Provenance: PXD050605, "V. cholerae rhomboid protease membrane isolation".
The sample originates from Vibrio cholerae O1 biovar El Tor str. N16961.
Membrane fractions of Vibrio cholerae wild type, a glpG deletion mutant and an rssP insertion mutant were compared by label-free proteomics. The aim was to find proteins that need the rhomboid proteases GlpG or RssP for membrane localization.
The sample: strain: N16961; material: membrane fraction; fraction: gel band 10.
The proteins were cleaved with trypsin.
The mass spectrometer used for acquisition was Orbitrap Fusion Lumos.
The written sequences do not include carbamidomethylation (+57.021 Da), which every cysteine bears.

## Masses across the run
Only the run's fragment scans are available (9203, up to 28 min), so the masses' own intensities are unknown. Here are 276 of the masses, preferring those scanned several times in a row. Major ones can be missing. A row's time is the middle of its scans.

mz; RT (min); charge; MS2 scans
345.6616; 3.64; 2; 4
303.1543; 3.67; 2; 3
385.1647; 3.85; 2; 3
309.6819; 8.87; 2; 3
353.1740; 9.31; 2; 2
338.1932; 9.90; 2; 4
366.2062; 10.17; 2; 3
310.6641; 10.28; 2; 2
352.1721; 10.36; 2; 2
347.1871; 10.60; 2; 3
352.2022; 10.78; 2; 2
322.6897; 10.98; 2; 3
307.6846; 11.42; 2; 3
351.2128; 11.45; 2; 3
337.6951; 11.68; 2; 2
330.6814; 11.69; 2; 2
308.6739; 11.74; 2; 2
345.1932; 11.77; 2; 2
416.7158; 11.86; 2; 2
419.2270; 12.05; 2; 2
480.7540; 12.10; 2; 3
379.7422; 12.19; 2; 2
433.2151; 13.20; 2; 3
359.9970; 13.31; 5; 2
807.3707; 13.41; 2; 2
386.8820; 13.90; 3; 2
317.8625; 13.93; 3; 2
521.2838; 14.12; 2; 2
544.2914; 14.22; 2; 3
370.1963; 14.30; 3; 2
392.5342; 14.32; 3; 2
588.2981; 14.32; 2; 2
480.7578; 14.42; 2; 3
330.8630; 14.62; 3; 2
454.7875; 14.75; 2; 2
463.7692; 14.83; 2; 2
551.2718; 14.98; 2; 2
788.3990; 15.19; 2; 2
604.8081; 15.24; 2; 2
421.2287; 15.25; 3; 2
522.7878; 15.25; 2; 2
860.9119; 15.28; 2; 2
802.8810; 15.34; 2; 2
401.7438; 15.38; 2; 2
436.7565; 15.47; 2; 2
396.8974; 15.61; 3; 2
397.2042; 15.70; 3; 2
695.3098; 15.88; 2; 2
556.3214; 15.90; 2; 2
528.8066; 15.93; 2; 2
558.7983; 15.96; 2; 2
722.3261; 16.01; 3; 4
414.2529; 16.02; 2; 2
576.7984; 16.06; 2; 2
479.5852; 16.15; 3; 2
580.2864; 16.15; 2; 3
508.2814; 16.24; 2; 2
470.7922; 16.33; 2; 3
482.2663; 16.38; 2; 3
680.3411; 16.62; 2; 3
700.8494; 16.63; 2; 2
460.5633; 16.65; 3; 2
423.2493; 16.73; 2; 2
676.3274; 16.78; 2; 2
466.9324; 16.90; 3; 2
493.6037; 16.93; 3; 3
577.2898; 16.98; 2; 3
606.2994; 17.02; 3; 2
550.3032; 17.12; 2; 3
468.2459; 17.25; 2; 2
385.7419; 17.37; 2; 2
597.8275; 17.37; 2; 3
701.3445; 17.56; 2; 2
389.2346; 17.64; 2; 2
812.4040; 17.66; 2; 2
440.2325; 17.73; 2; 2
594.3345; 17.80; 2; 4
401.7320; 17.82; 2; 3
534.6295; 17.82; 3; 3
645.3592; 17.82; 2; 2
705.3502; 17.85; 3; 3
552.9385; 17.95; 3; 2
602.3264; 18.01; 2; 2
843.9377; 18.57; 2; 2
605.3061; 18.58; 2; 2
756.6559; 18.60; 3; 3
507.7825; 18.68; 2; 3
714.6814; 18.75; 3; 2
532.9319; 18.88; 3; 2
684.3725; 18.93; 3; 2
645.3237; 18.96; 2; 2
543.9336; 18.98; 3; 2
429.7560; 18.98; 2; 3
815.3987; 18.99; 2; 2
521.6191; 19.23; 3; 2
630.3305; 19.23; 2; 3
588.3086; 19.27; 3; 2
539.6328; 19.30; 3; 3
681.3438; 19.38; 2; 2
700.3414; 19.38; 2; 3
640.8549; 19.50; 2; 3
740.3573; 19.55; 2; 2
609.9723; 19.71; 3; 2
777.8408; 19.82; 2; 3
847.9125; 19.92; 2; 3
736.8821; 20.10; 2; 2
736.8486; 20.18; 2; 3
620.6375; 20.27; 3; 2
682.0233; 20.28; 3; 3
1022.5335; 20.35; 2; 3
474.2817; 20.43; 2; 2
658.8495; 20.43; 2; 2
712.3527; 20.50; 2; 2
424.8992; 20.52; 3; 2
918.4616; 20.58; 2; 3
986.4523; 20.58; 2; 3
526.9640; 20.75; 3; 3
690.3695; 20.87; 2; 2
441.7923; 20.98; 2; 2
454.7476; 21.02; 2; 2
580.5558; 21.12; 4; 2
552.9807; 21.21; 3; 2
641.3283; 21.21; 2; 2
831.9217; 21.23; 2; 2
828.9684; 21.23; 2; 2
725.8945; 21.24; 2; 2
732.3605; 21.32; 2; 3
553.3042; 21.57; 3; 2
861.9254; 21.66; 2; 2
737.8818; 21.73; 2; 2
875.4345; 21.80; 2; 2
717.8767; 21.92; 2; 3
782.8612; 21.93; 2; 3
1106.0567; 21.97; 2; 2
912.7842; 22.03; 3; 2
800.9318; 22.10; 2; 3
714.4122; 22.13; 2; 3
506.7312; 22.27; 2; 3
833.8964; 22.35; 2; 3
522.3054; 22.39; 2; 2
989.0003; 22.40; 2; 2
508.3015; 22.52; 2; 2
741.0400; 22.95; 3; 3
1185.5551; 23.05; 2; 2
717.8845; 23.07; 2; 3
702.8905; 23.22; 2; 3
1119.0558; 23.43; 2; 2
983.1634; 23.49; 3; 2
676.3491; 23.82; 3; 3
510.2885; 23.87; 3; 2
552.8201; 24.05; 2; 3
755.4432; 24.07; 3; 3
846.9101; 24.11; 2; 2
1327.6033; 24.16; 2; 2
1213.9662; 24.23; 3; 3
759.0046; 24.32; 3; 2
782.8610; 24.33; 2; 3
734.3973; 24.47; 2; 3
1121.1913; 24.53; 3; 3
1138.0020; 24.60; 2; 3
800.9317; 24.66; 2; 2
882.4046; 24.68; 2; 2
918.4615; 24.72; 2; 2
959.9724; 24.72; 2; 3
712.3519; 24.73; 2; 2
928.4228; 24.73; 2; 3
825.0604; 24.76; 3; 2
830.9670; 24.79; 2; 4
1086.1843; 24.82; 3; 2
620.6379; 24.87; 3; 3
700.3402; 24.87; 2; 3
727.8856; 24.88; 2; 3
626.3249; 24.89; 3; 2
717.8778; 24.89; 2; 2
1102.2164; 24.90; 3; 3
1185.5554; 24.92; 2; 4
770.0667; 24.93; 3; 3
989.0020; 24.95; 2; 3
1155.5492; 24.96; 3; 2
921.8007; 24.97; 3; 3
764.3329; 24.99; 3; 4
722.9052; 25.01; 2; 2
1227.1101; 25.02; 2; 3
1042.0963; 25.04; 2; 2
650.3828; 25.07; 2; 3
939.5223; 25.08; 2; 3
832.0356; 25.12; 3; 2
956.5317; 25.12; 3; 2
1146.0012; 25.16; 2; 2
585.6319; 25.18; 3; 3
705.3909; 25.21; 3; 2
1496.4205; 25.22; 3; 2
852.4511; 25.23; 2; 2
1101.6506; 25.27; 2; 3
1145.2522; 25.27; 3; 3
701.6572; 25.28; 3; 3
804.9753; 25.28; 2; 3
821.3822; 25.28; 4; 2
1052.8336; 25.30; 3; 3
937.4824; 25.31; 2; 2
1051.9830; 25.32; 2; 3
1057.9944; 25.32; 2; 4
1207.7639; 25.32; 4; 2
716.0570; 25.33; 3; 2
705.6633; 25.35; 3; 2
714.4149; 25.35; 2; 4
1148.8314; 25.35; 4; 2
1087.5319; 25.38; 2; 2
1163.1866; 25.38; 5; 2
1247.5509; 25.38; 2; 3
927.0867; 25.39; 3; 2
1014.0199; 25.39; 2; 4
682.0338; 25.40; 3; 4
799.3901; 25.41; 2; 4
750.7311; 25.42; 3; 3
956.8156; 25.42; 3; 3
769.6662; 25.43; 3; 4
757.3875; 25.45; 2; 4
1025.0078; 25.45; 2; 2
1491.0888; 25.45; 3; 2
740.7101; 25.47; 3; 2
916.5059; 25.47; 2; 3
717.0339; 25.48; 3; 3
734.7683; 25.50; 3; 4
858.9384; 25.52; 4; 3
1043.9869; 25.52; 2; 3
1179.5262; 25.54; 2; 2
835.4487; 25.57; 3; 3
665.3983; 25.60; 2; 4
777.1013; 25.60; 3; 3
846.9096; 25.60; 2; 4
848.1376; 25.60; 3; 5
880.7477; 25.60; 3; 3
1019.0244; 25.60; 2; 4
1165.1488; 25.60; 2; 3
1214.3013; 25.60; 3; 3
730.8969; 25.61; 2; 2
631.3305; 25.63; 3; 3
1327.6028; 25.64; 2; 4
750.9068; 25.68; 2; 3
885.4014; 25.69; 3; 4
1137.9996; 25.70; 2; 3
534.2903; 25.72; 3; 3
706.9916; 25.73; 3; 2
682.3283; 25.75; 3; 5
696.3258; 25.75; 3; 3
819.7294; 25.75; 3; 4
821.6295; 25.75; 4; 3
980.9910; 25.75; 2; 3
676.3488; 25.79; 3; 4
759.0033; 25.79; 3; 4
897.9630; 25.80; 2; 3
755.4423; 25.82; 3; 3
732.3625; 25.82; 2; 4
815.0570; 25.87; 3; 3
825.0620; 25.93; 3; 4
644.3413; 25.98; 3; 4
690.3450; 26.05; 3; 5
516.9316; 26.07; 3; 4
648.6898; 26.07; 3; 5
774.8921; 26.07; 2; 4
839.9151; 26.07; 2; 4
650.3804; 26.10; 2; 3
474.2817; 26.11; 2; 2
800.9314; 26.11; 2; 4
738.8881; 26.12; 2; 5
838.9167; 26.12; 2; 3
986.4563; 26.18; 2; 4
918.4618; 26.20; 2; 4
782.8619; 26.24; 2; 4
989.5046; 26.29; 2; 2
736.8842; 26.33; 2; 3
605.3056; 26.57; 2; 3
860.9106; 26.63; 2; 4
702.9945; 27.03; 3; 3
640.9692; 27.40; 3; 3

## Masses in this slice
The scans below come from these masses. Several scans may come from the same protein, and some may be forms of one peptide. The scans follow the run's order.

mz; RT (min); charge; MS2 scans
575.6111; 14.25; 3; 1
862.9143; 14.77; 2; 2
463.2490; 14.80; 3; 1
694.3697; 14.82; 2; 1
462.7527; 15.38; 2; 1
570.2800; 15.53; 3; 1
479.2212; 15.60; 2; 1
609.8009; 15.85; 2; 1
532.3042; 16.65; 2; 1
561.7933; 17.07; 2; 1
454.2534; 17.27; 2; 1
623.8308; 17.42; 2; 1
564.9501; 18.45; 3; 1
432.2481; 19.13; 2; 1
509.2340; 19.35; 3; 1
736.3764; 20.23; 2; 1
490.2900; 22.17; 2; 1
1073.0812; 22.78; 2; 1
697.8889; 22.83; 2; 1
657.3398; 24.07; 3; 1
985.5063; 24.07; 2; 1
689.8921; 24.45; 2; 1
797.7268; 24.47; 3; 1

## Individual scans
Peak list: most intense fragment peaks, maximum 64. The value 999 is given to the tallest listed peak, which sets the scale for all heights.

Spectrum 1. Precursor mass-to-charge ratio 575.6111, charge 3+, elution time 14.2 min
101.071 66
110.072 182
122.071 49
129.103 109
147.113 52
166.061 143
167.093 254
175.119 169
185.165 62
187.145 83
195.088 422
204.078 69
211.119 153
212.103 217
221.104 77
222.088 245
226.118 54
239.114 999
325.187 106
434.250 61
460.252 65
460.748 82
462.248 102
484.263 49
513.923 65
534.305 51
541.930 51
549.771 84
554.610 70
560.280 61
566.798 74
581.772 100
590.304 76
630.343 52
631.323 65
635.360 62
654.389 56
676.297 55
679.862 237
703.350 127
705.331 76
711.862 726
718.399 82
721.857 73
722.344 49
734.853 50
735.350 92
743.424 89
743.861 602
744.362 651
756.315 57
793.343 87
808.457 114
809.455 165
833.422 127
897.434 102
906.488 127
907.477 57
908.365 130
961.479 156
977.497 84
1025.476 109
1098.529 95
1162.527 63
Proposed sequence: THPNIHQDM(ox)TLM(ox)VR (confident)
Source protein: Mechanosensing system component YbdG (VC_0265, Q9KV91)
Marked peaks: 175.12 is y1 +R; 211.12 is y3(2+) +M(ox)V; 534.31 is y4 +L; 635.36 is y5 +T; 1025.48 is y8 +QDM(ox); 1162.53 is y9 +H; 581.77 is y9(2+); 743.86 is y12(2+) +PNI; 541.93 is y13(3+) +H; 239.11 is b2 +TH; 833.42 is y7-CH4SO; 961.48 is y8-CH4SO; 549.77 is y9-CH4SO(2+); 711.86 is y12-CH4SO(2+); 734.85 is y12-H2O(2+); 735.35 is y12-NH3(2+); 221.10 is b2-H2O; 325.19 is int(PNI); 462.25 is int(HPNI); 590.30 is int(PNIHQ); 705.33 is int(PNIHQD); 101.07 is immonium Q; 110.07 is immonium H; 744.36 is y12(2+) isotope

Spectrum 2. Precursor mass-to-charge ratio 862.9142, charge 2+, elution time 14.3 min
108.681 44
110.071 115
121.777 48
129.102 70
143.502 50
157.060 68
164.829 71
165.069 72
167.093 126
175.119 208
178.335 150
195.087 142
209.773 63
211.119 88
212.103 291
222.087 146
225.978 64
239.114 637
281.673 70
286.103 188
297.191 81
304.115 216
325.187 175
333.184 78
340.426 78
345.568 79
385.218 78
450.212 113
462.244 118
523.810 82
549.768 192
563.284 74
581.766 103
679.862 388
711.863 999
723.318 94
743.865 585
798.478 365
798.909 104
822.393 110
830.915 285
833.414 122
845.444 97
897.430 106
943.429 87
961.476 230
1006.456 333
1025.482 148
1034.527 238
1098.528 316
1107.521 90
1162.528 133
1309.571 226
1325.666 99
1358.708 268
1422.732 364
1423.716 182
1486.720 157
Same neutral mass as scan 1, in a different charge state and at about the same time. The peaks in common include scan 1's b2, y1, y8, y9, y9(2+) and y12(2+).
Proposed sequence: THPNIHQDM(ox)TLM(ox)VR (confident)
Source protein: Mechanosensing system component YbdG (VC_0265, Q9KV91)
Marked peaks: 175.12 is y1 +R; 897.43 is y7; 1025.48 is y8 +Q; 1162.53 is y9 +H; 581.77 is y9(2+); 1486.72 is y12 +PNI; 743.87 is y12(2+); 239.11 is b2 +TH; 450.21 is b4 +PN; 563.28 is b5 +I; 943.43 is b8 +HQD; 833.41 is y7-CH4SO; 961.48 is y8-CH4SO; 549.77 is y9-CH4SO(2+); 1325.67 is y11-CH4SO; 711.86 is y12-CH4SO(2+); 211.12 is a2; 830.92 is precursor-CH4SO(2+); 325.19 is int(PNI); 462.24 is int(HPNI); 110.07 is immonium H
Likely interfering peptide: SSEIDSTPSVGTDESSK/2 at m/z 863.39, with 304.12 is b3; 723.32 is y7; 1107.52 is y11; 1309.57 is y13

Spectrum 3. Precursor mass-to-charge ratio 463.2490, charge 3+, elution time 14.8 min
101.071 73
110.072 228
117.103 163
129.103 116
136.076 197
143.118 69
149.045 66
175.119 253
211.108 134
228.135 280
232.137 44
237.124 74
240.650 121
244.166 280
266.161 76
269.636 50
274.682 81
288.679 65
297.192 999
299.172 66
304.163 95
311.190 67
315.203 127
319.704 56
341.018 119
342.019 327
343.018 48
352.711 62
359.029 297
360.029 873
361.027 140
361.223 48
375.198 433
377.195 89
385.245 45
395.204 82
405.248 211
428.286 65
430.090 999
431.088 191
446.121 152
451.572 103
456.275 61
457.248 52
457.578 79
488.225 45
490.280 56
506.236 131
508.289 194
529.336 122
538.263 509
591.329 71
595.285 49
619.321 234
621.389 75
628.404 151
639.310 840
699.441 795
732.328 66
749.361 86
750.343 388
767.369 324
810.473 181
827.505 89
Proposed sequence: HKELIQTYAER (confident)
Source protein: D-alanine--D-alanine ligase (ddl, Q9KM17)
Marked peaks: 175.12 is y1 +R; 304.16 is y2 +E; 375.20 is y3 +A; 538.26 is y4 +Y; 269.64 is y4(2+); 639.31 is y5 +T; 767.37 is y6 +Q; 266.16 is b2 +HK; 395.20 is b3 +E; 508.29 is b4 +L; 311.19 is b5(2+) +I; 749.36 is y6-H2O; 750.34 is y6-NH3; 377.20 is b3-H2O; 490.28 is b4-H2O; 457.25 is precursor-H2O(3+); 457.58 is precursor-NH3(3+); 101.07 is immonium Q; 110.07 is immonium H; 136.08 is immonium Y
Likely interfering peptide: VQAVTLAPK/2 at m/z 463.79, with 228.14 is b2; 244.17 is y2; 299.17 is b3; 315.20 is y3; 428.29 is y4; 529.34 is y5; 628.40 is y6; 699.44 is y7

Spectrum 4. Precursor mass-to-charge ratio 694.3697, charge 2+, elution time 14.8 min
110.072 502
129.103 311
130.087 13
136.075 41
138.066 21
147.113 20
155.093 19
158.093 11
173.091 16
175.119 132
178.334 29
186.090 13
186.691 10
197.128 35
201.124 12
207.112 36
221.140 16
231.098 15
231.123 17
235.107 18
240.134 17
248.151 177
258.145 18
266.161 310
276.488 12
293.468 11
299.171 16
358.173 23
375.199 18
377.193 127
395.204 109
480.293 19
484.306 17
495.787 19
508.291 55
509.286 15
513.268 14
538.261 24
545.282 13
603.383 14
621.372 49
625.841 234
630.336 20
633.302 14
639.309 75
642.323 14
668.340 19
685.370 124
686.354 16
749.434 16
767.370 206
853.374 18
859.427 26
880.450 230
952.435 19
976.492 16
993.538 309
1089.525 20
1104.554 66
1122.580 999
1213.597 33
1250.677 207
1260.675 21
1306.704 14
Same neutral mass as scan 3, in a different charge state and at about the same time. Recurring here: that scan's b2, b3, b4, y1, y3, y4, y5 and y6.
Proposed sequence: HKELIQTYAER (confident)
Source protein: D-alanine--D-alanine ligase (ddl, Q9KM17)
Marked peaks: 175.12 is y1 +R; 375.20 is y3 +AE; 538.26 is y4 +Y; 639.31 is y5 +T; 767.37 is y6 +Q; 880.45 is y7 +I; 993.54 is y8 +L; 1122.58 is y9 +E; 1250.68 is y10 +K; 625.84 is y10(2+); 266.16 is b2 +HK; 395.20 is b3 +E; 508.29 is b4 +L; 621.37 is b5 +I; 749.43 is b6 +Q; 158.09 is y1-NH3; 358.17 is y3-NH3; 248.15 is b2-H2O; 377.19 is b3-H2O; 480.29 is a4; 685.37 is precursor-H2O(2+); 207.11 is int(YA-CO); 235.11 is int(YA); 240.13 is int(KE-H2O); 258.15 is int(KE); 110.07 is immonium H; 136.08 is immonium Y

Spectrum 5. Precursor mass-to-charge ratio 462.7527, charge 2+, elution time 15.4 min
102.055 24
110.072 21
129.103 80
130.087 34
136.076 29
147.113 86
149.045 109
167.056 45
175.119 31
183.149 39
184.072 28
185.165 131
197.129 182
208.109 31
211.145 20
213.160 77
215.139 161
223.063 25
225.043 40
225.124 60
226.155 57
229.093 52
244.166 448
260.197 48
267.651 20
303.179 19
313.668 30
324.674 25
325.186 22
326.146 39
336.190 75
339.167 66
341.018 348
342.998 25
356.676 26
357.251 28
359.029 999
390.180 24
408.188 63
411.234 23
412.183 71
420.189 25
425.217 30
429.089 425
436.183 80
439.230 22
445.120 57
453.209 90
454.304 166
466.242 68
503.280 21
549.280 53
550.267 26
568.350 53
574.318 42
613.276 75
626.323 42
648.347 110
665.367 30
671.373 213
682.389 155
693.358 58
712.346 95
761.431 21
Proposed sequence: VLVM(ox)YAGR (probable)
Source protein: Oligopeptide ABC transporter, ATP-binding protein (VC_1094, Q9KT11)
Marked peaks: 175.12 is y1 +R; 303.18 is y3 +AG; 466.24 is y4 +Y; 613.28 is y5 +M(ox); 712.35 is y6 +V; 356.68 is y6(2+); 213.16 is b2 +VL; 693.36 is b6; 549.28 is y5-CH4SO; 648.35 is y6-CH4SO; 761.43 is y7-CH4SO; 185.17 is a2; 665.37 is a6; 136.08 is immonium Y
Likely interfering peptide: ELNNPLPK/2 at m/z 462.76, with 147.11 is y1; 244.17 is y2; 357.25 is y3; 454.30 is y4; 568.35 is y5; 682.39 is y6

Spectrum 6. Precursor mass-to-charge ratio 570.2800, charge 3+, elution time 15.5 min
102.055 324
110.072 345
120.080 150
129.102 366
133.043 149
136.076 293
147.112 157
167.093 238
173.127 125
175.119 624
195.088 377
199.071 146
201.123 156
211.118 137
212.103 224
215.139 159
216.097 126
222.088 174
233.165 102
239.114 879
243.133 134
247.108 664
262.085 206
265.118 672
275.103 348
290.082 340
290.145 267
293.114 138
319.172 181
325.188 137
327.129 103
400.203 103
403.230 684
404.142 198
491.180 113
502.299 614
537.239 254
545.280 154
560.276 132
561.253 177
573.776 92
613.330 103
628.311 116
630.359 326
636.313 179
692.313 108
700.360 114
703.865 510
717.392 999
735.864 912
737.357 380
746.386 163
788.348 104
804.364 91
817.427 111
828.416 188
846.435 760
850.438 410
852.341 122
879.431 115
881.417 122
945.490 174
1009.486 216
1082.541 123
Relative to scan 1, the neutral mass is about 15.99 Da lighter. Shared peaks include that scan's b2 and y1. Shifted by that mass, divided by the ion's charge: that scan's y8 to 1009.49, y9(2+) to 573.78, y12(2+) to 735.86.
Proposed sequence: THPNIHQDM(ox)TLMVR (possible); or THPNIHQDMTLM(ox)VR (unlikely)
Positional isomers that this scan does not fully resolve.
Source protein: Mechanosensing system component YbdG (VC_0265, Q9KV91)
Marked peaks, taking the likeliest candidate: 175.12 is y1 +R; 881.42 is y7; 1009.49 is y8 +Q; 573.78 is y9(2+) +H; 735.86 is y12(2+) +PNI; 239.11 is b2 +TH; 700.36 is b6; 828.42 is b7 +Q; 817.43 is y7-CH4SO; 945.49 is y8-CH4SO; 1082.54 is y9-CH4SO; 703.87 is y12-CH4SO(2+); 545.28 is b5-H2O; 211.12 is a2; 325.19 is int(PNI); 110.07 is immonium H

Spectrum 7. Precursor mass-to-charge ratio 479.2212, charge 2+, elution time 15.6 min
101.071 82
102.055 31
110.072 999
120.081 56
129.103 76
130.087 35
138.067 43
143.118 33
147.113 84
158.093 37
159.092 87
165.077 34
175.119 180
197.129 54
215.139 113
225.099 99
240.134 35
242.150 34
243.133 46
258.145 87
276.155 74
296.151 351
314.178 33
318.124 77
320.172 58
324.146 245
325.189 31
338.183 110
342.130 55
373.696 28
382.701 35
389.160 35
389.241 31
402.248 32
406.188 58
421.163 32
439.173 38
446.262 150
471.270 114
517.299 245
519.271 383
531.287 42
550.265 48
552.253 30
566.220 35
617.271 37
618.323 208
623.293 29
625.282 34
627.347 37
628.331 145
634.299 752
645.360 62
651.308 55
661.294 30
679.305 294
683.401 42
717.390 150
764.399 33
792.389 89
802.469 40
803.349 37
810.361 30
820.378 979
Proposed sequence: HWDLACR (confident)
Source protein: Mechanosensing system component YbdG (VC_0265, Q9KV91)
Marked peaks: 175.12 is y1 +R; 406.19 is y3 +AC; 519.27 is y4 +L; 634.30 is y5 +D; 820.38 is y6 +W; 324.15 is b2 +HW; 439.17 is b3 +D; 552.25 is b4 +L; 623.29 is b5 +A; 158.09 is y1-NH3; 318.12 is y2-NH3; 389.16 is y3-NH3; 617.27 is y5-NH3; 803.35 is y6-NH3; 421.16 is b3-H2O; 296.15 is a2; 110.07 is immonium H; 159.09 is immonium W
Likely interfering peptide: ISHPDELQAGLEK/3 at m/z 479.58, with 147.11 is y1; 276.16 is y2; 338.18 is b3; 389.24 is y3; 446.26 is y4; 517.30 is y5; 550.27 is b5; 645.36 is y6; 679.31 is b6; 792.39 is b7

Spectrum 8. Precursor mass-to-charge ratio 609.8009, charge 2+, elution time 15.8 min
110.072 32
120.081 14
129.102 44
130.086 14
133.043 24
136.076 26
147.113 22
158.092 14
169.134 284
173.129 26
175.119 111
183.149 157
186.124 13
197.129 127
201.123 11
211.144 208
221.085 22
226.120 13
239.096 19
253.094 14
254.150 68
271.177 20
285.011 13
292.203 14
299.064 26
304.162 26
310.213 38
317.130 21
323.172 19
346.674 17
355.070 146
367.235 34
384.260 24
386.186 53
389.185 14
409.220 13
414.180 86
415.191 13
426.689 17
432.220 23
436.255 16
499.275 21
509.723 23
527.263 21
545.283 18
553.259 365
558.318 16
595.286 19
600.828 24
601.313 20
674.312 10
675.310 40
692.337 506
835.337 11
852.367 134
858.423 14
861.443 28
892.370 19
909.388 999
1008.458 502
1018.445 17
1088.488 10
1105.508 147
Proposed sequence: LPVGCPYQER (confident)
Source protein: Oligopeptide ABC transporter, ATP-binding protein (VC_1094, Q9KT11)
Marked peaks: 175.12 is y1 +R; 304.16 is y2 +E; 432.22 is y3 +Q; 595.29 is y4 +Y; 692.34 is y5 +P; 346.67 is y5(2+); 852.37 is y6 +C; 426.69 is y6(2+); 909.39 is y7 +G; 1008.46 is y8 +V; 1105.51 is y9 +P; 553.26 is y9(2+); 211.14 is b2 +LP; 310.21 is b3 +V; 367.24 is b4 +G; 527.26 is b5 +C; 158.09 is y1-NH3; 415.19 is y3-NH3; 675.31 is y5-NH3; 835.34 is y6-NH3; 892.37 is y7-NH3; 1088.49 is y9-NH3; 292.20 is b3-H2O; 183.15 is a2; 169.13 is int(PV-CO); 197.13 is int(PV); 254.15 is int(PVG); 317.13 is int(VGC); 389.19 is int(PYQ); 414.18 is int(PVGC); 133.04 is immonium C(cam); 136.08 is immonium Y

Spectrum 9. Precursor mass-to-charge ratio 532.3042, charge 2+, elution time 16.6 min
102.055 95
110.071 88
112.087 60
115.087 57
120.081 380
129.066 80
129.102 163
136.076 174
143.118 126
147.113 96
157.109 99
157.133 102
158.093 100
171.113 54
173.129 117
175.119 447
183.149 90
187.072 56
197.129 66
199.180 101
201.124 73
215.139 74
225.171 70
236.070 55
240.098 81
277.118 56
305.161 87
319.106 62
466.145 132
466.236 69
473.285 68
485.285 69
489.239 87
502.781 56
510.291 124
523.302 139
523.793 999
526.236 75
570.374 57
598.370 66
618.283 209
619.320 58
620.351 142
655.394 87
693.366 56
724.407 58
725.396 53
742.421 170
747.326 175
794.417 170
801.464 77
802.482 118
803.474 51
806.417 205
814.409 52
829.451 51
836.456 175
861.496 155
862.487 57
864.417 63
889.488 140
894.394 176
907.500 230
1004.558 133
Proposed sequence: RLTNIGSFR (confident)
Source protein: Mechanosensing system component YbdG (VC_0265, Q9KV91)
Marked peaks: 175.12 is y1 +R; 466.24 is y4 +GSF; 693.37 is y6 +NI; 794.42 is y7 +T; 907.50 is y8 +L; 485.29 is b4; 598.37 is b5 +I; 655.39 is b6 +G; 742.42 is b7 +S; 889.49 is b8 +F; 157.11 is y1-H2O; 158.09 is y1-NH3; 305.16 is y2-NH3; 724.41 is b7-H2O; 725.40 is b7-NH3; 570.37 is a5; 861.50 is a8; 523.30 is precursor-H2O(2+); 523.79 is precursor-NH3(2+); 143.12 is int(IG-CO); 171.11 is int(IG); 197.13 is int(LT-H2O); 215.14 is int(LT); 112.09 is immonium R-NH3; 120.08 is immonium F

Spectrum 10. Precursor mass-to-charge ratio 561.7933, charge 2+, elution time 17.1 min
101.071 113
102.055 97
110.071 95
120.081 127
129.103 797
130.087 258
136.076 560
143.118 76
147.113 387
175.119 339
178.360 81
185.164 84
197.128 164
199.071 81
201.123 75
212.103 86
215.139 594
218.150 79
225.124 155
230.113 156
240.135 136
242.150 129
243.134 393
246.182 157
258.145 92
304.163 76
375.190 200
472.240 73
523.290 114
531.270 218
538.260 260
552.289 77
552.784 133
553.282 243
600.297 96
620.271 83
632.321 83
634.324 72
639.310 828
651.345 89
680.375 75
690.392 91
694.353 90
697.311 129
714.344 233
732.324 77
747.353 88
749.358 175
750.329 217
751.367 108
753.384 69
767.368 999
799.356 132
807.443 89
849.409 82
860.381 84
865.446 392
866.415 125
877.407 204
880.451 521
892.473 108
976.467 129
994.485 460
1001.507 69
Relative to scan 4, this peptide measures about 265.15 Da lighter. Recurring here: that scan's y1, y4, y5, y6 and y7. Moved by the same mass: that scan's b4 to 243.13 (b2 here).
Proposed sequence: ELIQTYAER (confident)
Source protein: D-alanine--D-alanine ligase (ddl, Q9KM17)
Marked peaks: 175.12 is y1 +R; 304.16 is y2 +E; 538.26 is y4 +YA; 639.31 is y5 +T; 767.37 is y6 +Q; 880.45 is y7 +I; 243.13 is b2 +EL; 749.36 is y6-H2O; 225.12 is b2-H2O; 102.06 is a1; 215.14 is a2; 552.78 is precursor-H2O(2+); 553.28 is precursor-NH3(2+); 212.10 is int(QT-H2O); 230.11 is int(QT); 242.15 is int(IQ); 101.07 is immonium Q; 136.08 is immonium Y

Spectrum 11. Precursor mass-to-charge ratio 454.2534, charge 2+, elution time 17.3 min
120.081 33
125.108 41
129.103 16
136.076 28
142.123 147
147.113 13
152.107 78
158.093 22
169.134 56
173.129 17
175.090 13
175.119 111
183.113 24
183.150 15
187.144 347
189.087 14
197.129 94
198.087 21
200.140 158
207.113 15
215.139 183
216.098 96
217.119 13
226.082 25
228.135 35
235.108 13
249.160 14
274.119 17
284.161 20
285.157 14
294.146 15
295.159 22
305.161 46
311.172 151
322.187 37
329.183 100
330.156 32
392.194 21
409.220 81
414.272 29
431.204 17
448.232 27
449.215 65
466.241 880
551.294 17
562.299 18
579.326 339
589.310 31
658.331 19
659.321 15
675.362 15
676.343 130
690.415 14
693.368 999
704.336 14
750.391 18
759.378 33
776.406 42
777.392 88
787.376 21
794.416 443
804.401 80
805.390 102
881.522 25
Against scan 9, this peptide measures about 156.10 Da lighter. The peaks in common include that scan's y1, y4, y6 and y7. Shifted by that mass: scan 9's b4 to 329.18 (b3 here).
Proposed sequence: LTNIGSFR (confident)
Source protein: Mechanosensing system component YbdG (VC_0265, Q9KV91)
Marked peaks: 175.12 is y1 +R; 322.19 is y2 +F; 409.22 is y3 +S; 466.24 is y4 +G; 579.33 is y5 +I; 693.37 is y6 +N; 794.42 is y7 +T; 215.14 is b2 +LT; 329.18 is b3 +N; 158.09 is y1-NH3; 305.16 is y2-NH3; 392.19 is y3-NH3; 448.23 is y4-H2O; 449.22 is y4-NH3; 562.30 is y5-NH3; 675.36 is y6-H2O; 676.34 is y6-NH3; 776.41 is y7-H2O; 777.39 is y7-NH3; 197.13 is b2-H2O; 311.17 is b3-H2O; 187.14 is a2; 198.09 is int(TN-H2O); 200.14 is int(NI-CO); 207.11 is int(SF-CO); 216.10 is int(TN); 228.14 is int(NI); 235.11 is int(SF); 285.16 is int(NIG); 120.08 is immonium F

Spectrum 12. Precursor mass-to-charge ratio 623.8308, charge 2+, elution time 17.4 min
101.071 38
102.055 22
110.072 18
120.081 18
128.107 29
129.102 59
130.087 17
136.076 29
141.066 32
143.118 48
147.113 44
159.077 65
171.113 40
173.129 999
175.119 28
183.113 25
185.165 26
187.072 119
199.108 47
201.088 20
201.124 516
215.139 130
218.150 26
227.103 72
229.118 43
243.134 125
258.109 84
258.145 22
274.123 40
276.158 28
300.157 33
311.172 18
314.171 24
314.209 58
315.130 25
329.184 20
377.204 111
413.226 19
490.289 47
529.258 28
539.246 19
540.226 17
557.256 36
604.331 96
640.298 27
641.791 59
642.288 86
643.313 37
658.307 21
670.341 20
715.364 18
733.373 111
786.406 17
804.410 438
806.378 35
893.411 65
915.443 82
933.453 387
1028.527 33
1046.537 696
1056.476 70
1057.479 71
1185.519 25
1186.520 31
Proposed sequence: TVLEAENLTEK (confident)
Source protein: D-alanine--D-alanine ligase (ddl, Q9KM17)
Marked peaks: 147.11 is y1 +K; 276.16 is y2 +E; 377.20 is y3 +T; 490.29 is y4 +L; 604.33 is y5 +N; 733.37 is y6 +E; 804.41 is y7 +A; 933.45 is y8 +E; 1046.54 is y9 +L; 201.12 is b2 +TV; 314.21 is b3 +L; 129.10 is y1-H2O; 130.09 is y1-NH3; 258.15 is y2-H2O; 715.36 is y6-H2O; 786.41 is y7-H2O; 915.44 is y8-H2O; 1028.53 is y9-H2O; 183.11 is b2-H2O; 173.13 is a2; 201.09 is int(EA); 215.14 is int(LT); 243.13 is int(LE); 311.17 is int(NLT-H2O); 314.17 is int(LEA); 315.13 is int(AEN); 329.18 is int(NLT); 102.06 is immonium E
Likely interfering peptide: GEAVEVPEYSYTEHTR/3 at m/z 622.95, with 175.12 is y1; 187.07 is b2; 258.11 is b3; 413.23 is y3; 643.31 is y5; 806.38 is y6; 893.41 is y7; 1056.48 is y8; 1185.52 is y9

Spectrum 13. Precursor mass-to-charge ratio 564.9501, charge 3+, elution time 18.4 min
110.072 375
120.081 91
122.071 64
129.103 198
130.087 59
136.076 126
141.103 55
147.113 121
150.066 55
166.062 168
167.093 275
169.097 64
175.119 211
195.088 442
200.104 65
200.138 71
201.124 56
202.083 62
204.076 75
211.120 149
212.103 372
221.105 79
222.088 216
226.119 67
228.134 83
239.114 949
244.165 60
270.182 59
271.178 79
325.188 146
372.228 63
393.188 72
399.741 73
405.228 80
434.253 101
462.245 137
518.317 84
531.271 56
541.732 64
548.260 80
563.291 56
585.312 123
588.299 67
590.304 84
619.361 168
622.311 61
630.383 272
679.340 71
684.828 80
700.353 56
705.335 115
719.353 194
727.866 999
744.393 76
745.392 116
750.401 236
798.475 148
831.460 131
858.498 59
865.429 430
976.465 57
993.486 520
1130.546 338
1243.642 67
Compared with scan 1, this peptide measures about 31.98 Da lighter. Recurring here: that scan's b2 and y1. Moved by the same mass, divided by the ion's charge: that scan's y8 to 993.49, y9 to 1130.55, y12(2+) to 727.87.
Proposed sequence: THPNIHQDMTLMVR (confident)
Source protein: Mechanosensing system component YbdG (VC_0265, Q9KV91)
Marked peaks: 175.12 is y1 +R; 405.23 is y3 +MV; 518.32 is y4 +L; 619.36 is y5 +T; 750.40 is y6 +M; 865.43 is y7 +D; 993.49 is y8 +Q; 1130.55 is y9 +H; 679.34 is y11(2+) +NI; 727.87 is y12(2+) +P; 239.11 is b2 +TH; 563.29 is b5 +PNI; 700.35 is b6 +H; 976.47 is y8-NH3; 719.35 is y12-NH3(2+); 221.11 is b2-H2O; 211.12 is a2; 200.14 is int(NI-CO); 212.10 is int(PN); 228.13 is int(NI); 325.19 is int(PNI); 462.25 is int(HPNI); 590.30 is int(PNIHQ); 705.34 is int(PNIHQD); 110.07 is immonium H

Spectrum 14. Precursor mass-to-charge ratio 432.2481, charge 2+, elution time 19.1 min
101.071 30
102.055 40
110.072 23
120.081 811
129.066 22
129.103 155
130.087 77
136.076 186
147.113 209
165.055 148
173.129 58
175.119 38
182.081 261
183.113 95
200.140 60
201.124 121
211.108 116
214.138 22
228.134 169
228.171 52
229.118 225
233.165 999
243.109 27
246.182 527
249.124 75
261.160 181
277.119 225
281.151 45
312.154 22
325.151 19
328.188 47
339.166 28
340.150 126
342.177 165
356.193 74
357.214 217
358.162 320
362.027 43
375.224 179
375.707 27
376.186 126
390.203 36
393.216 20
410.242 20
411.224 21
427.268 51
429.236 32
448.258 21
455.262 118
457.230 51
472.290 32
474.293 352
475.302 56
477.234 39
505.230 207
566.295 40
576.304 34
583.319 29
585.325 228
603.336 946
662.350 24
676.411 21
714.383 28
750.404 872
Proposed sequence: LFEVEVK (confident)
Source protein: Large ribosomal subunit protein uL23 (rplW, Q9KNY6)
Marked peaks: 147.11 is y1 +K; 246.18 is y2 +V; 375.22 is y3 +E; 474.29 is y4 +V; 603.34 is y5 +E; 750.40 is y6 +F; 375.71 is y6(2+); 261.16 is b2 +LF; 390.20 is b3 +E; 129.10 is y1-H2O; 130.09 is y1-NH3; 228.17 is y2-H2O; 357.21 is y3-H2O; 585.33 is y5-H2O; 233.17 is a2; 201.12 is int(EV-CO); 211.11 is int(EV-H2O); 229.12 is int(EV); 249.12 is int(FE-CO); 277.12 is int(FE); 328.19 is int(VEV); 340.15 is int(EVE-H2O); 358.16 is int(EVE); 376.19 is int(FEV); 457.23 is int(EVEV); 505.23 is int(FEVE); 102.06 is immonium E; 120.08 is immonium F

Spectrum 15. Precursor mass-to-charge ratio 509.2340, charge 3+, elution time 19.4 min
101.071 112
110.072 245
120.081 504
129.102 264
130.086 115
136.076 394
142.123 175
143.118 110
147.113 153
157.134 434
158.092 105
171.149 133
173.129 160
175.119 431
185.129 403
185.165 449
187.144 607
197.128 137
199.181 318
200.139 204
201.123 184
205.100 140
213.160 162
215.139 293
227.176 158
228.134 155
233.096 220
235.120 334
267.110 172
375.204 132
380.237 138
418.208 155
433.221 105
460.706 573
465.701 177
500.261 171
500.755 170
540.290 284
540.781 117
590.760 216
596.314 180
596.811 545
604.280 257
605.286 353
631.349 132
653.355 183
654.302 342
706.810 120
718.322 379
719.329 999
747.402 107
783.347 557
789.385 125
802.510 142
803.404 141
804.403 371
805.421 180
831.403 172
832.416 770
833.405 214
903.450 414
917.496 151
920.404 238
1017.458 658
Proposed sequence: ITMYPHEFSGGMR (confident)
Source protein: Oligopeptide ABC transporter, ATP-binding protein (VC_1094, Q9KT11)
Marked peaks: 175.12 is y1 +R; 654.30 is y6; 783.35 is y7 +E; 920.40 is y8 +H; 460.71 is y8(2+); 1017.46 is y9 +P; 590.76 is y10(2+) +Y; 706.81 is y12(2+) +TM; 215.14 is b2 +IT; 158.09 is y1-NH3; 197.13 is b2-H2O; 187.14 is a2; 110.07 is immonium H; 120.08 is immonium F; 136.08 is immonium Y

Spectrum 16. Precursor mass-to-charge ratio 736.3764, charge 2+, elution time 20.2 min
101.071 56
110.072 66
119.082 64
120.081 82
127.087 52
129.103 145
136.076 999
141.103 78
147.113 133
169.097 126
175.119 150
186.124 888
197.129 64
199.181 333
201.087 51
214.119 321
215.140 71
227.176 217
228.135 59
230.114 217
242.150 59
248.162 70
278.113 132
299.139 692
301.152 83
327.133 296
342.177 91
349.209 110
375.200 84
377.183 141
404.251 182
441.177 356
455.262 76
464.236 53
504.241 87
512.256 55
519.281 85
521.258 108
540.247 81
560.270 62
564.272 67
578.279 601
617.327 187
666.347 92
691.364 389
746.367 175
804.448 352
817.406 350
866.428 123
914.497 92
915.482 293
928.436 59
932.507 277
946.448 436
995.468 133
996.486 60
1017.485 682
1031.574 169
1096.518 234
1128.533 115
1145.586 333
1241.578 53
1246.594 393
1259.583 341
Proposed sequence: YYNVQLIGGDTTK (confident)
Source protein: Thiamine-monophosphate kinase (thiL, Q9KPU6)
Marked peaks: 147.11 is y1 +K; 248.16 is y2 +T; 349.21 is y3 +T; 464.24 is y4 +D; 521.26 is y5 +G; 578.28 is y6 +G; 691.36 is y7 +I; 804.45 is y8 +L; 932.51 is y9 +Q; 1031.57 is y10 +V; 327.13 is b2 +YY; 441.18 is b3 +N; 540.25 is b4 +V; 129.10 is y1-H2O; 560.27 is y6-H2O; 914.50 is y9-H2O; 915.48 is y9-NH3; 299.14 is a2; 228.14 is int(IGG); 342.18 is int(NVQ); 377.18 is int(YNV); 455.26 is int(NVQL); 101.07 is immonium Q; 136.08 is immonium Y
Likely interfering peptide: ILTQAEAEIEAER/2 at m/z 736.88, with 175.12 is y1; 227.18 is b2; 375.20 is y3; 504.24 is y4; 617.33 is y5; 746.37 is y6; 817.41 is y7; 946.45 is y8; 1017.49 is y9; 1246.59 is y11

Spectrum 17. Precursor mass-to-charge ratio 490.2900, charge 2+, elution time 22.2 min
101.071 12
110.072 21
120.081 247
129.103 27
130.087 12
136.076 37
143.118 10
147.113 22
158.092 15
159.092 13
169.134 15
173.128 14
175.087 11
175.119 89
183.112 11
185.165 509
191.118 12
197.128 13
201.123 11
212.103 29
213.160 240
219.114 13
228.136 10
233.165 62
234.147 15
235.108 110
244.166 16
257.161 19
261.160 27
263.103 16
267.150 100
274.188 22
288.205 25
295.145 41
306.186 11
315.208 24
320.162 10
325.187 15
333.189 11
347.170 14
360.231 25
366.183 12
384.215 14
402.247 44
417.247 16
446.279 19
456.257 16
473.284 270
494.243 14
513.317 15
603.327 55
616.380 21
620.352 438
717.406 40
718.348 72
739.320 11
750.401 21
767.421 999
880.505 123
Proposed sequence: none found

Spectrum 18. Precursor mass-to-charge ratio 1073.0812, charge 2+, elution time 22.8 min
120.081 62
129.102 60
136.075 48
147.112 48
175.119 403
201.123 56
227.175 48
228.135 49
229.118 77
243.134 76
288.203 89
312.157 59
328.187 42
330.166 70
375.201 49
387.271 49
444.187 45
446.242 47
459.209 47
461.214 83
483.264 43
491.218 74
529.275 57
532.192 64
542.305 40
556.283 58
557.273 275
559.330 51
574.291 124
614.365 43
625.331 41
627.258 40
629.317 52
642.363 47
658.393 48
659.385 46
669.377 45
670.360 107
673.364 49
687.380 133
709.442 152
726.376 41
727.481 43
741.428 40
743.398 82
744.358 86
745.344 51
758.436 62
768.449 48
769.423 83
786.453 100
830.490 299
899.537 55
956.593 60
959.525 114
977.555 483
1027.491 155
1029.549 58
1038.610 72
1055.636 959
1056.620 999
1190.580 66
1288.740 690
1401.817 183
Proposed sequence: LDTEGEVLPTIPGNPPNLLR (probable)
Source protein: Oligopeptide ABC transporter, ATP-binding protein (VC_1094, Q9KT11)
Marked peaks: 175.12 is y1 +R; 288.20 is y2 +L; 709.44 is y6; 977.56 is y9 +PGN; 1288.74 is y12 +PTI; 1401.82 is y13 +L; 229.12 is b2 +LD; 330.17 is b3 +T; 459.21 is b4 +E; 312.16 is b3-H2O; 627.26 is b6-H2O; 201.12 is a2

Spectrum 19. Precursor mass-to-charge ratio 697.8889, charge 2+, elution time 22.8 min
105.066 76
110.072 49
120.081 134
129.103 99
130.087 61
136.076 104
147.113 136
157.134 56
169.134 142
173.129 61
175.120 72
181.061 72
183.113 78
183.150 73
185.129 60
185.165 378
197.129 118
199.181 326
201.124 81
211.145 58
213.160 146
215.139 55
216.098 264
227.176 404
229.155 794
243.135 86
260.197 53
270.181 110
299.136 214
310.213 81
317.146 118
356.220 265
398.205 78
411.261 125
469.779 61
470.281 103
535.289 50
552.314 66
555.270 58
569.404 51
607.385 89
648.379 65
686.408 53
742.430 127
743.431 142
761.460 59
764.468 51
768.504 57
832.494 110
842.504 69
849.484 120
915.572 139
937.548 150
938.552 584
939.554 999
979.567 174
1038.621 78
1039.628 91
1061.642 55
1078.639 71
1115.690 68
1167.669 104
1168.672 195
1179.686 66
Proposed sequence: SQTVFAIM(ox)GLLAK (confident)
Source protein: Oligopeptide ABC transporter, ATP-binding protein (VC_1094, Q9KT11)
Marked peaks: 147.11 is y1 +K; 648.38 is y6; 761.46 is y7 +I; 832.49 is y8 +A; 979.57 is y9 +F; 1078.64 is y10 +V; 1179.69 is y11 +T; 216.10 is b2 +SQ; 317.15 is b3 +T; 129.10 is y1-H2O; 130.09 is y1-NH3; 201.12 is y2-NH3; 768.50 is y8-CH4SO; 915.57 is y9-CH4SO; 1115.69 is y11-CH4SO; 299.14 is b3-H2O; 398.21 is b4-H2O; 120.08 is immonium F

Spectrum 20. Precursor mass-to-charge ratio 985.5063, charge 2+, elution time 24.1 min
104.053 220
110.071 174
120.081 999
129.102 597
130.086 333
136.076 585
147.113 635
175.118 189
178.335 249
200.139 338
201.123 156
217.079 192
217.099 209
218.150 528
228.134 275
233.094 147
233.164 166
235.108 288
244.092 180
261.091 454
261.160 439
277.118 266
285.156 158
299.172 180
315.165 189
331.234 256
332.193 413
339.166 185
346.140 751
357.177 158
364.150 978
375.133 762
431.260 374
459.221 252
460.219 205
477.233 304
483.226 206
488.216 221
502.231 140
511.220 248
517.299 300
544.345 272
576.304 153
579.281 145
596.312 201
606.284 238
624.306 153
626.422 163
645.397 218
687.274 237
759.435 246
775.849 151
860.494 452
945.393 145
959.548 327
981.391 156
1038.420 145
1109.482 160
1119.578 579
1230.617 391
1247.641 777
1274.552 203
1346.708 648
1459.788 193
Proposed sequence: FSEFLVQCVTNTLVNAK (confident)
Source protein: D-alanine--D-alanine ligase (ddl, Q9KM17)
Marked peaks: 147.11 is y1 +K; 218.15 is y2 +A; 332.19 is y3 +N; 431.26 is y4 +V; 544.35 is y5 +L; 645.40 is y6 +T; 759.44 is y7 +N; 860.49 is y8 +T; 959.55 is y9 +V; 1119.58 is y10 +C; 1247.64 is y11 +Q; 1346.71 is y12 +V; 1459.79 is y13 +L; 235.11 is b2 +FS; 364.15 is b3 +E; 511.22 is b4 +F; 624.31 is b5 +L; 129.10 is y1-H2O; 130.09 is y1-NH3; 200.14 is y2-H2O; 201.12 is y2-NH3; 315.17 is y3-NH3; 1230.62 is y11-NH3; 217.10 is b2-H2O; 346.14 is b3-H2O; 483.23 is a4; 596.31 is a5; 228.13 is int(VQ); 233.16 is int(FL-CO); 261.16 is int(FL); 277.12 is int(EF); 285.16 is int(VNA); 477.23 is int(SEFL); 120.08 is immonium F

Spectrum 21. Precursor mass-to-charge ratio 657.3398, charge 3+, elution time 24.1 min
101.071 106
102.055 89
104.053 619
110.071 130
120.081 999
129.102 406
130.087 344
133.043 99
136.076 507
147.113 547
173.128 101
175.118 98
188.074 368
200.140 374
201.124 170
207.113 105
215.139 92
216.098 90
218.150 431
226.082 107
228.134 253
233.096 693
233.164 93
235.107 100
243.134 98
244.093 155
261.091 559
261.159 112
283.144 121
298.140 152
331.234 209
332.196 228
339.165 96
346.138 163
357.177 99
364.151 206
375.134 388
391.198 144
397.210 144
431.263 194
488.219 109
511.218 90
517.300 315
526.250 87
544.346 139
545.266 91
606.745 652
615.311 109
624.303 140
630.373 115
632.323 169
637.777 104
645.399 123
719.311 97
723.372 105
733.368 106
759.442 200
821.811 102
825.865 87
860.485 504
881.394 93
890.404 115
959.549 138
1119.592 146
Same neutral mass as scan 20, at another charge and at about the same time. The peaks in common include scan 20's y3, y4, y5, y6, y7, y8, y9 and y10.
Proposed sequence: FSEFLVQCVTNTLVNAK (confident)
Source protein: D-alanine--D-alanine ligase (ddl, Q9KM17)
Marked peaks: 147.11 is y1 +K; 218.15 is y2 +A; 332.20 is y3 +N; 431.26 is y4 +V; 544.35 is y5 +L; 645.40 is y6 +T; 759.44 is y7 +N; 860.49 is y8 +T; 959.55 is y9 +V; 1119.59 is y10 +C; 235.11 is b2 +FS; 364.15 is b3 +E; 511.22 is b4 +F; 624.30 is b5 +L; 723.37 is b6 +V; 129.10 is y1-H2O; 130.09 is y1-NH3; 200.14 is y2-H2O; 201.12 is y2-NH3; 615.31 is y11-H2O(2+); 346.14 is b3-H2O; 207.11 is a2; 101.07 is immonium Q; 102.06 is immonium E; 120.08 is immonium F; 133.04 is immonium C(cam)

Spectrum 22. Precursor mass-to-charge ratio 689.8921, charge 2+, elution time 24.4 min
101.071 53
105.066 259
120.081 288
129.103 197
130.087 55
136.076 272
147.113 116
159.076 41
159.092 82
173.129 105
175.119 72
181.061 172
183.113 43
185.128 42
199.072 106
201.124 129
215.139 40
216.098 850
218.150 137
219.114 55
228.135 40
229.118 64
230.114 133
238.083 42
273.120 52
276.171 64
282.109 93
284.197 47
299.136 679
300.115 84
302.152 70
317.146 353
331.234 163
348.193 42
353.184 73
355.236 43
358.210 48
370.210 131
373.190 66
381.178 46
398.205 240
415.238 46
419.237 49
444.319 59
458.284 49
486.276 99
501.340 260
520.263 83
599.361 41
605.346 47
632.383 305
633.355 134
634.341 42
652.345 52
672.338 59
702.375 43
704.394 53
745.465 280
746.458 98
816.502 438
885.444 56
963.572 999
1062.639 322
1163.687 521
Against scan 19, the neutral mass is about 15.99 Da lighter. Recurring here: that scan's b2, b3 and y1. Shifted by that mass: scan 19's y6 to 632.38, y7 to 745.47, y8 to 816.50, y9 to 963.57, y10 to 1062.64.
Proposed sequence: SQTVFAIMGLLAK (confident)
Source protein: Oligopeptide ABC transporter, ATP-binding protein (VC_1094, Q9KT11)
Marked peaks: 147.11 is y1 +K; 218.15 is y2 +A; 331.23 is y3 +L; 444.32 is y4 +L; 501.34 is y5 +G; 632.38 is y6 +M; 745.47 is y7 +I; 816.50 is y8 +A; 963.57 is y9 +F; 1062.64 is y10 +V; 1163.69 is y11 +T; 216.10 is b2 +SQ; 317.15 is b3 +T; 129.10 is y1-H2O; 130.09 is y1-NH3; 201.12 is y2-NH3; 199.07 is b2-NH3; 299.14 is b3-H2O; 398.21 is b4-H2O; 185.13 is int(AI); 219.11 is int(FA); 230.11 is int(QT); 284.20 is int(GLL); 302.15 is int(IMG); 348.19 is int(TVF); 355.24 is int(GLLA); 373.19 is int(AIMG); 415.24 is int(IMGL); 101.07 is immonium Q; 120.08 is immonium F

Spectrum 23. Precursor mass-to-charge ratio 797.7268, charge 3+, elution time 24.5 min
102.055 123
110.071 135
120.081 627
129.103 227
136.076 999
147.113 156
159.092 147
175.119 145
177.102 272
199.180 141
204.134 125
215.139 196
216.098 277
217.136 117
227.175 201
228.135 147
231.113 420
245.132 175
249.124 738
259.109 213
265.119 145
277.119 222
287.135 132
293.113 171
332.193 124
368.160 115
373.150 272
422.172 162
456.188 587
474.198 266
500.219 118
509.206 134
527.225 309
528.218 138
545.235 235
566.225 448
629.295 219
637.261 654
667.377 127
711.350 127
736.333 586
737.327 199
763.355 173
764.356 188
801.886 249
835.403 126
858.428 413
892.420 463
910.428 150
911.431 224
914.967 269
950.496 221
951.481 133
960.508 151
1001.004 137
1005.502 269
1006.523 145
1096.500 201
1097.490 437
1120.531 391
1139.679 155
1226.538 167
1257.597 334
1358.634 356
Proposed sequence: EFNTAIIMITHDLGVVAGSCDK (confident)
Source protein: Oligopeptide ABC transporter, ATP-binding protein (VC_1094, Q9KT11)
Marked peaks: 147.11 is y1 +K; 422.17 is y3 +CD; 509.21 is y4 +S; 566.23 is y5 +G; 637.26 is y6 +A; 736.33 is y7 +V; 835.40 is y8 +V; 892.42 is y9 +G; 1005.50 is y10 +L; 1120.53 is y11 +D; 1257.60 is y12 +H; 629.30 is y12(2+); 1358.63 is y13 +T; 801.89 is y15(2+) +MI; 858.43 is y16(2+) +I; 914.97 is y17(2+) +I; 950.50 is y18(2+) +A; 1001.00 is y19(2+) +T; 277.12 is b2 +EF; 129.10 is y1-H2O; 259.11 is b2-H2O; 373.15 is b3-H2O; 474.20 is b4-H2O; 545.24 is b5-H2O; 102.06 is a1; 249.12 is a2; 199.18 is int(II-CO); 215.14 is int(IT); 216.10 is int(NT); 217.14 is int(IM-CO); 227.18 is int(II); 228.14 is int(VAG); 245.13 is int(IM); 287.14 is int(NTA); 110.07 is immonium H; 120.08 is immonium F

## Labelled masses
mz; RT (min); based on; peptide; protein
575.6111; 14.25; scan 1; THPNIHQDM(ox)TLM(ox)VR; Mechanosensing system component YbdG (Q9KV91)
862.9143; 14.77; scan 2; THPNIHQDM(ox)TLM(ox)VR; Mechanosensing system component YbdG (Q9KV91)
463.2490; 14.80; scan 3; HKELIQTYAER; ddl
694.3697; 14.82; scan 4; HKELIQTYAER; ddl
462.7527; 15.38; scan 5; VLVM(ox)YAGR; Oligopeptide ABC transporter, ATP-binding protein (Q9KT11)
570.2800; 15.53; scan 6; THPNIHQDM(ox)TLMVR (site uncertain); Mechanosensing system component YbdG (Q9KV91)
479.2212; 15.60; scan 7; HWDLACR; Mechanosensing system component YbdG (Q9KV91)
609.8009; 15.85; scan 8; LPVGCPYQER; Oligopeptide ABC transporter, ATP-binding protein (Q9KT11)
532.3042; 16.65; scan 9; RLTNIGSFR; Mechanosensing system component YbdG (Q9KV91)
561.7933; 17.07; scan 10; ELIQTYAER; ddl
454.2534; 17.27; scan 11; LTNIGSFR; Mechanosensing system component YbdG (Q9KV91)
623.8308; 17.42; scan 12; TVLEAENLTEK; ddl
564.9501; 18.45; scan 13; THPNIHQDMTLMVR; Mechanosensing system component YbdG (Q9KV91)
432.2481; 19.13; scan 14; LFEVEVK; rplW
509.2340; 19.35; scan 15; ITMYPHEFSGGMR; Oligopeptide ABC transporter, ATP-binding protein (Q9KT11)
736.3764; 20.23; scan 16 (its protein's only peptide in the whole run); YYNVQLIGGDTTK; thiL (rests on one peptide)
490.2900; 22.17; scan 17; unassigned; -
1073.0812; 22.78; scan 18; LDTEGEVLPTIPGNPPNLLR; Oligopeptide ABC transporter, ATP-binding protein (Q9KT11)
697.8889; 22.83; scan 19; SQTVFAIM(ox)GLLAK; Oligopeptide ABC transporter, ATP-binding protein (Q9KT11)
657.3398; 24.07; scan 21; FSEFLVQCVTNTLVNAK; ddl
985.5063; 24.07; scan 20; FSEFLVQCVTNTLVNAK; ddl
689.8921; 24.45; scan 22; SQTVFAIMGLLAK; Oligopeptide ABC transporter, ATP-binding protein (Q9KT11)
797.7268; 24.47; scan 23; EFNTAIIMITHDLGVVAGSCDK; Oligopeptide ABC transporter, ATP-binding protein (Q9KT11)

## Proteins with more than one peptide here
- Scans 1, 2, 6, 7, 9, 11 and 13: 4 peptides of Mechanosensing system component YbdG (VC_0265, Q9KV91). These scans cover residues 310-316, 321-329 and 338-351 of its 412 residues.
- Scans 3, 4, 10, 12, 20 and 21: 4 peptides of D-alanine--D-alanine ligase (ddl, Q9KM17). These scans cover residues 246-267 and 318-334 of its 334 residues.
- Scans 5, 8, 15, 18, 19, 22 and 23: 6 peptides of Oligopeptide ABC transporter, ATP-binding protein (VC_1094, Q9KT11). These scans cover residues 48-60, 147-159, 202-231 and 260-289 of its 324 residues.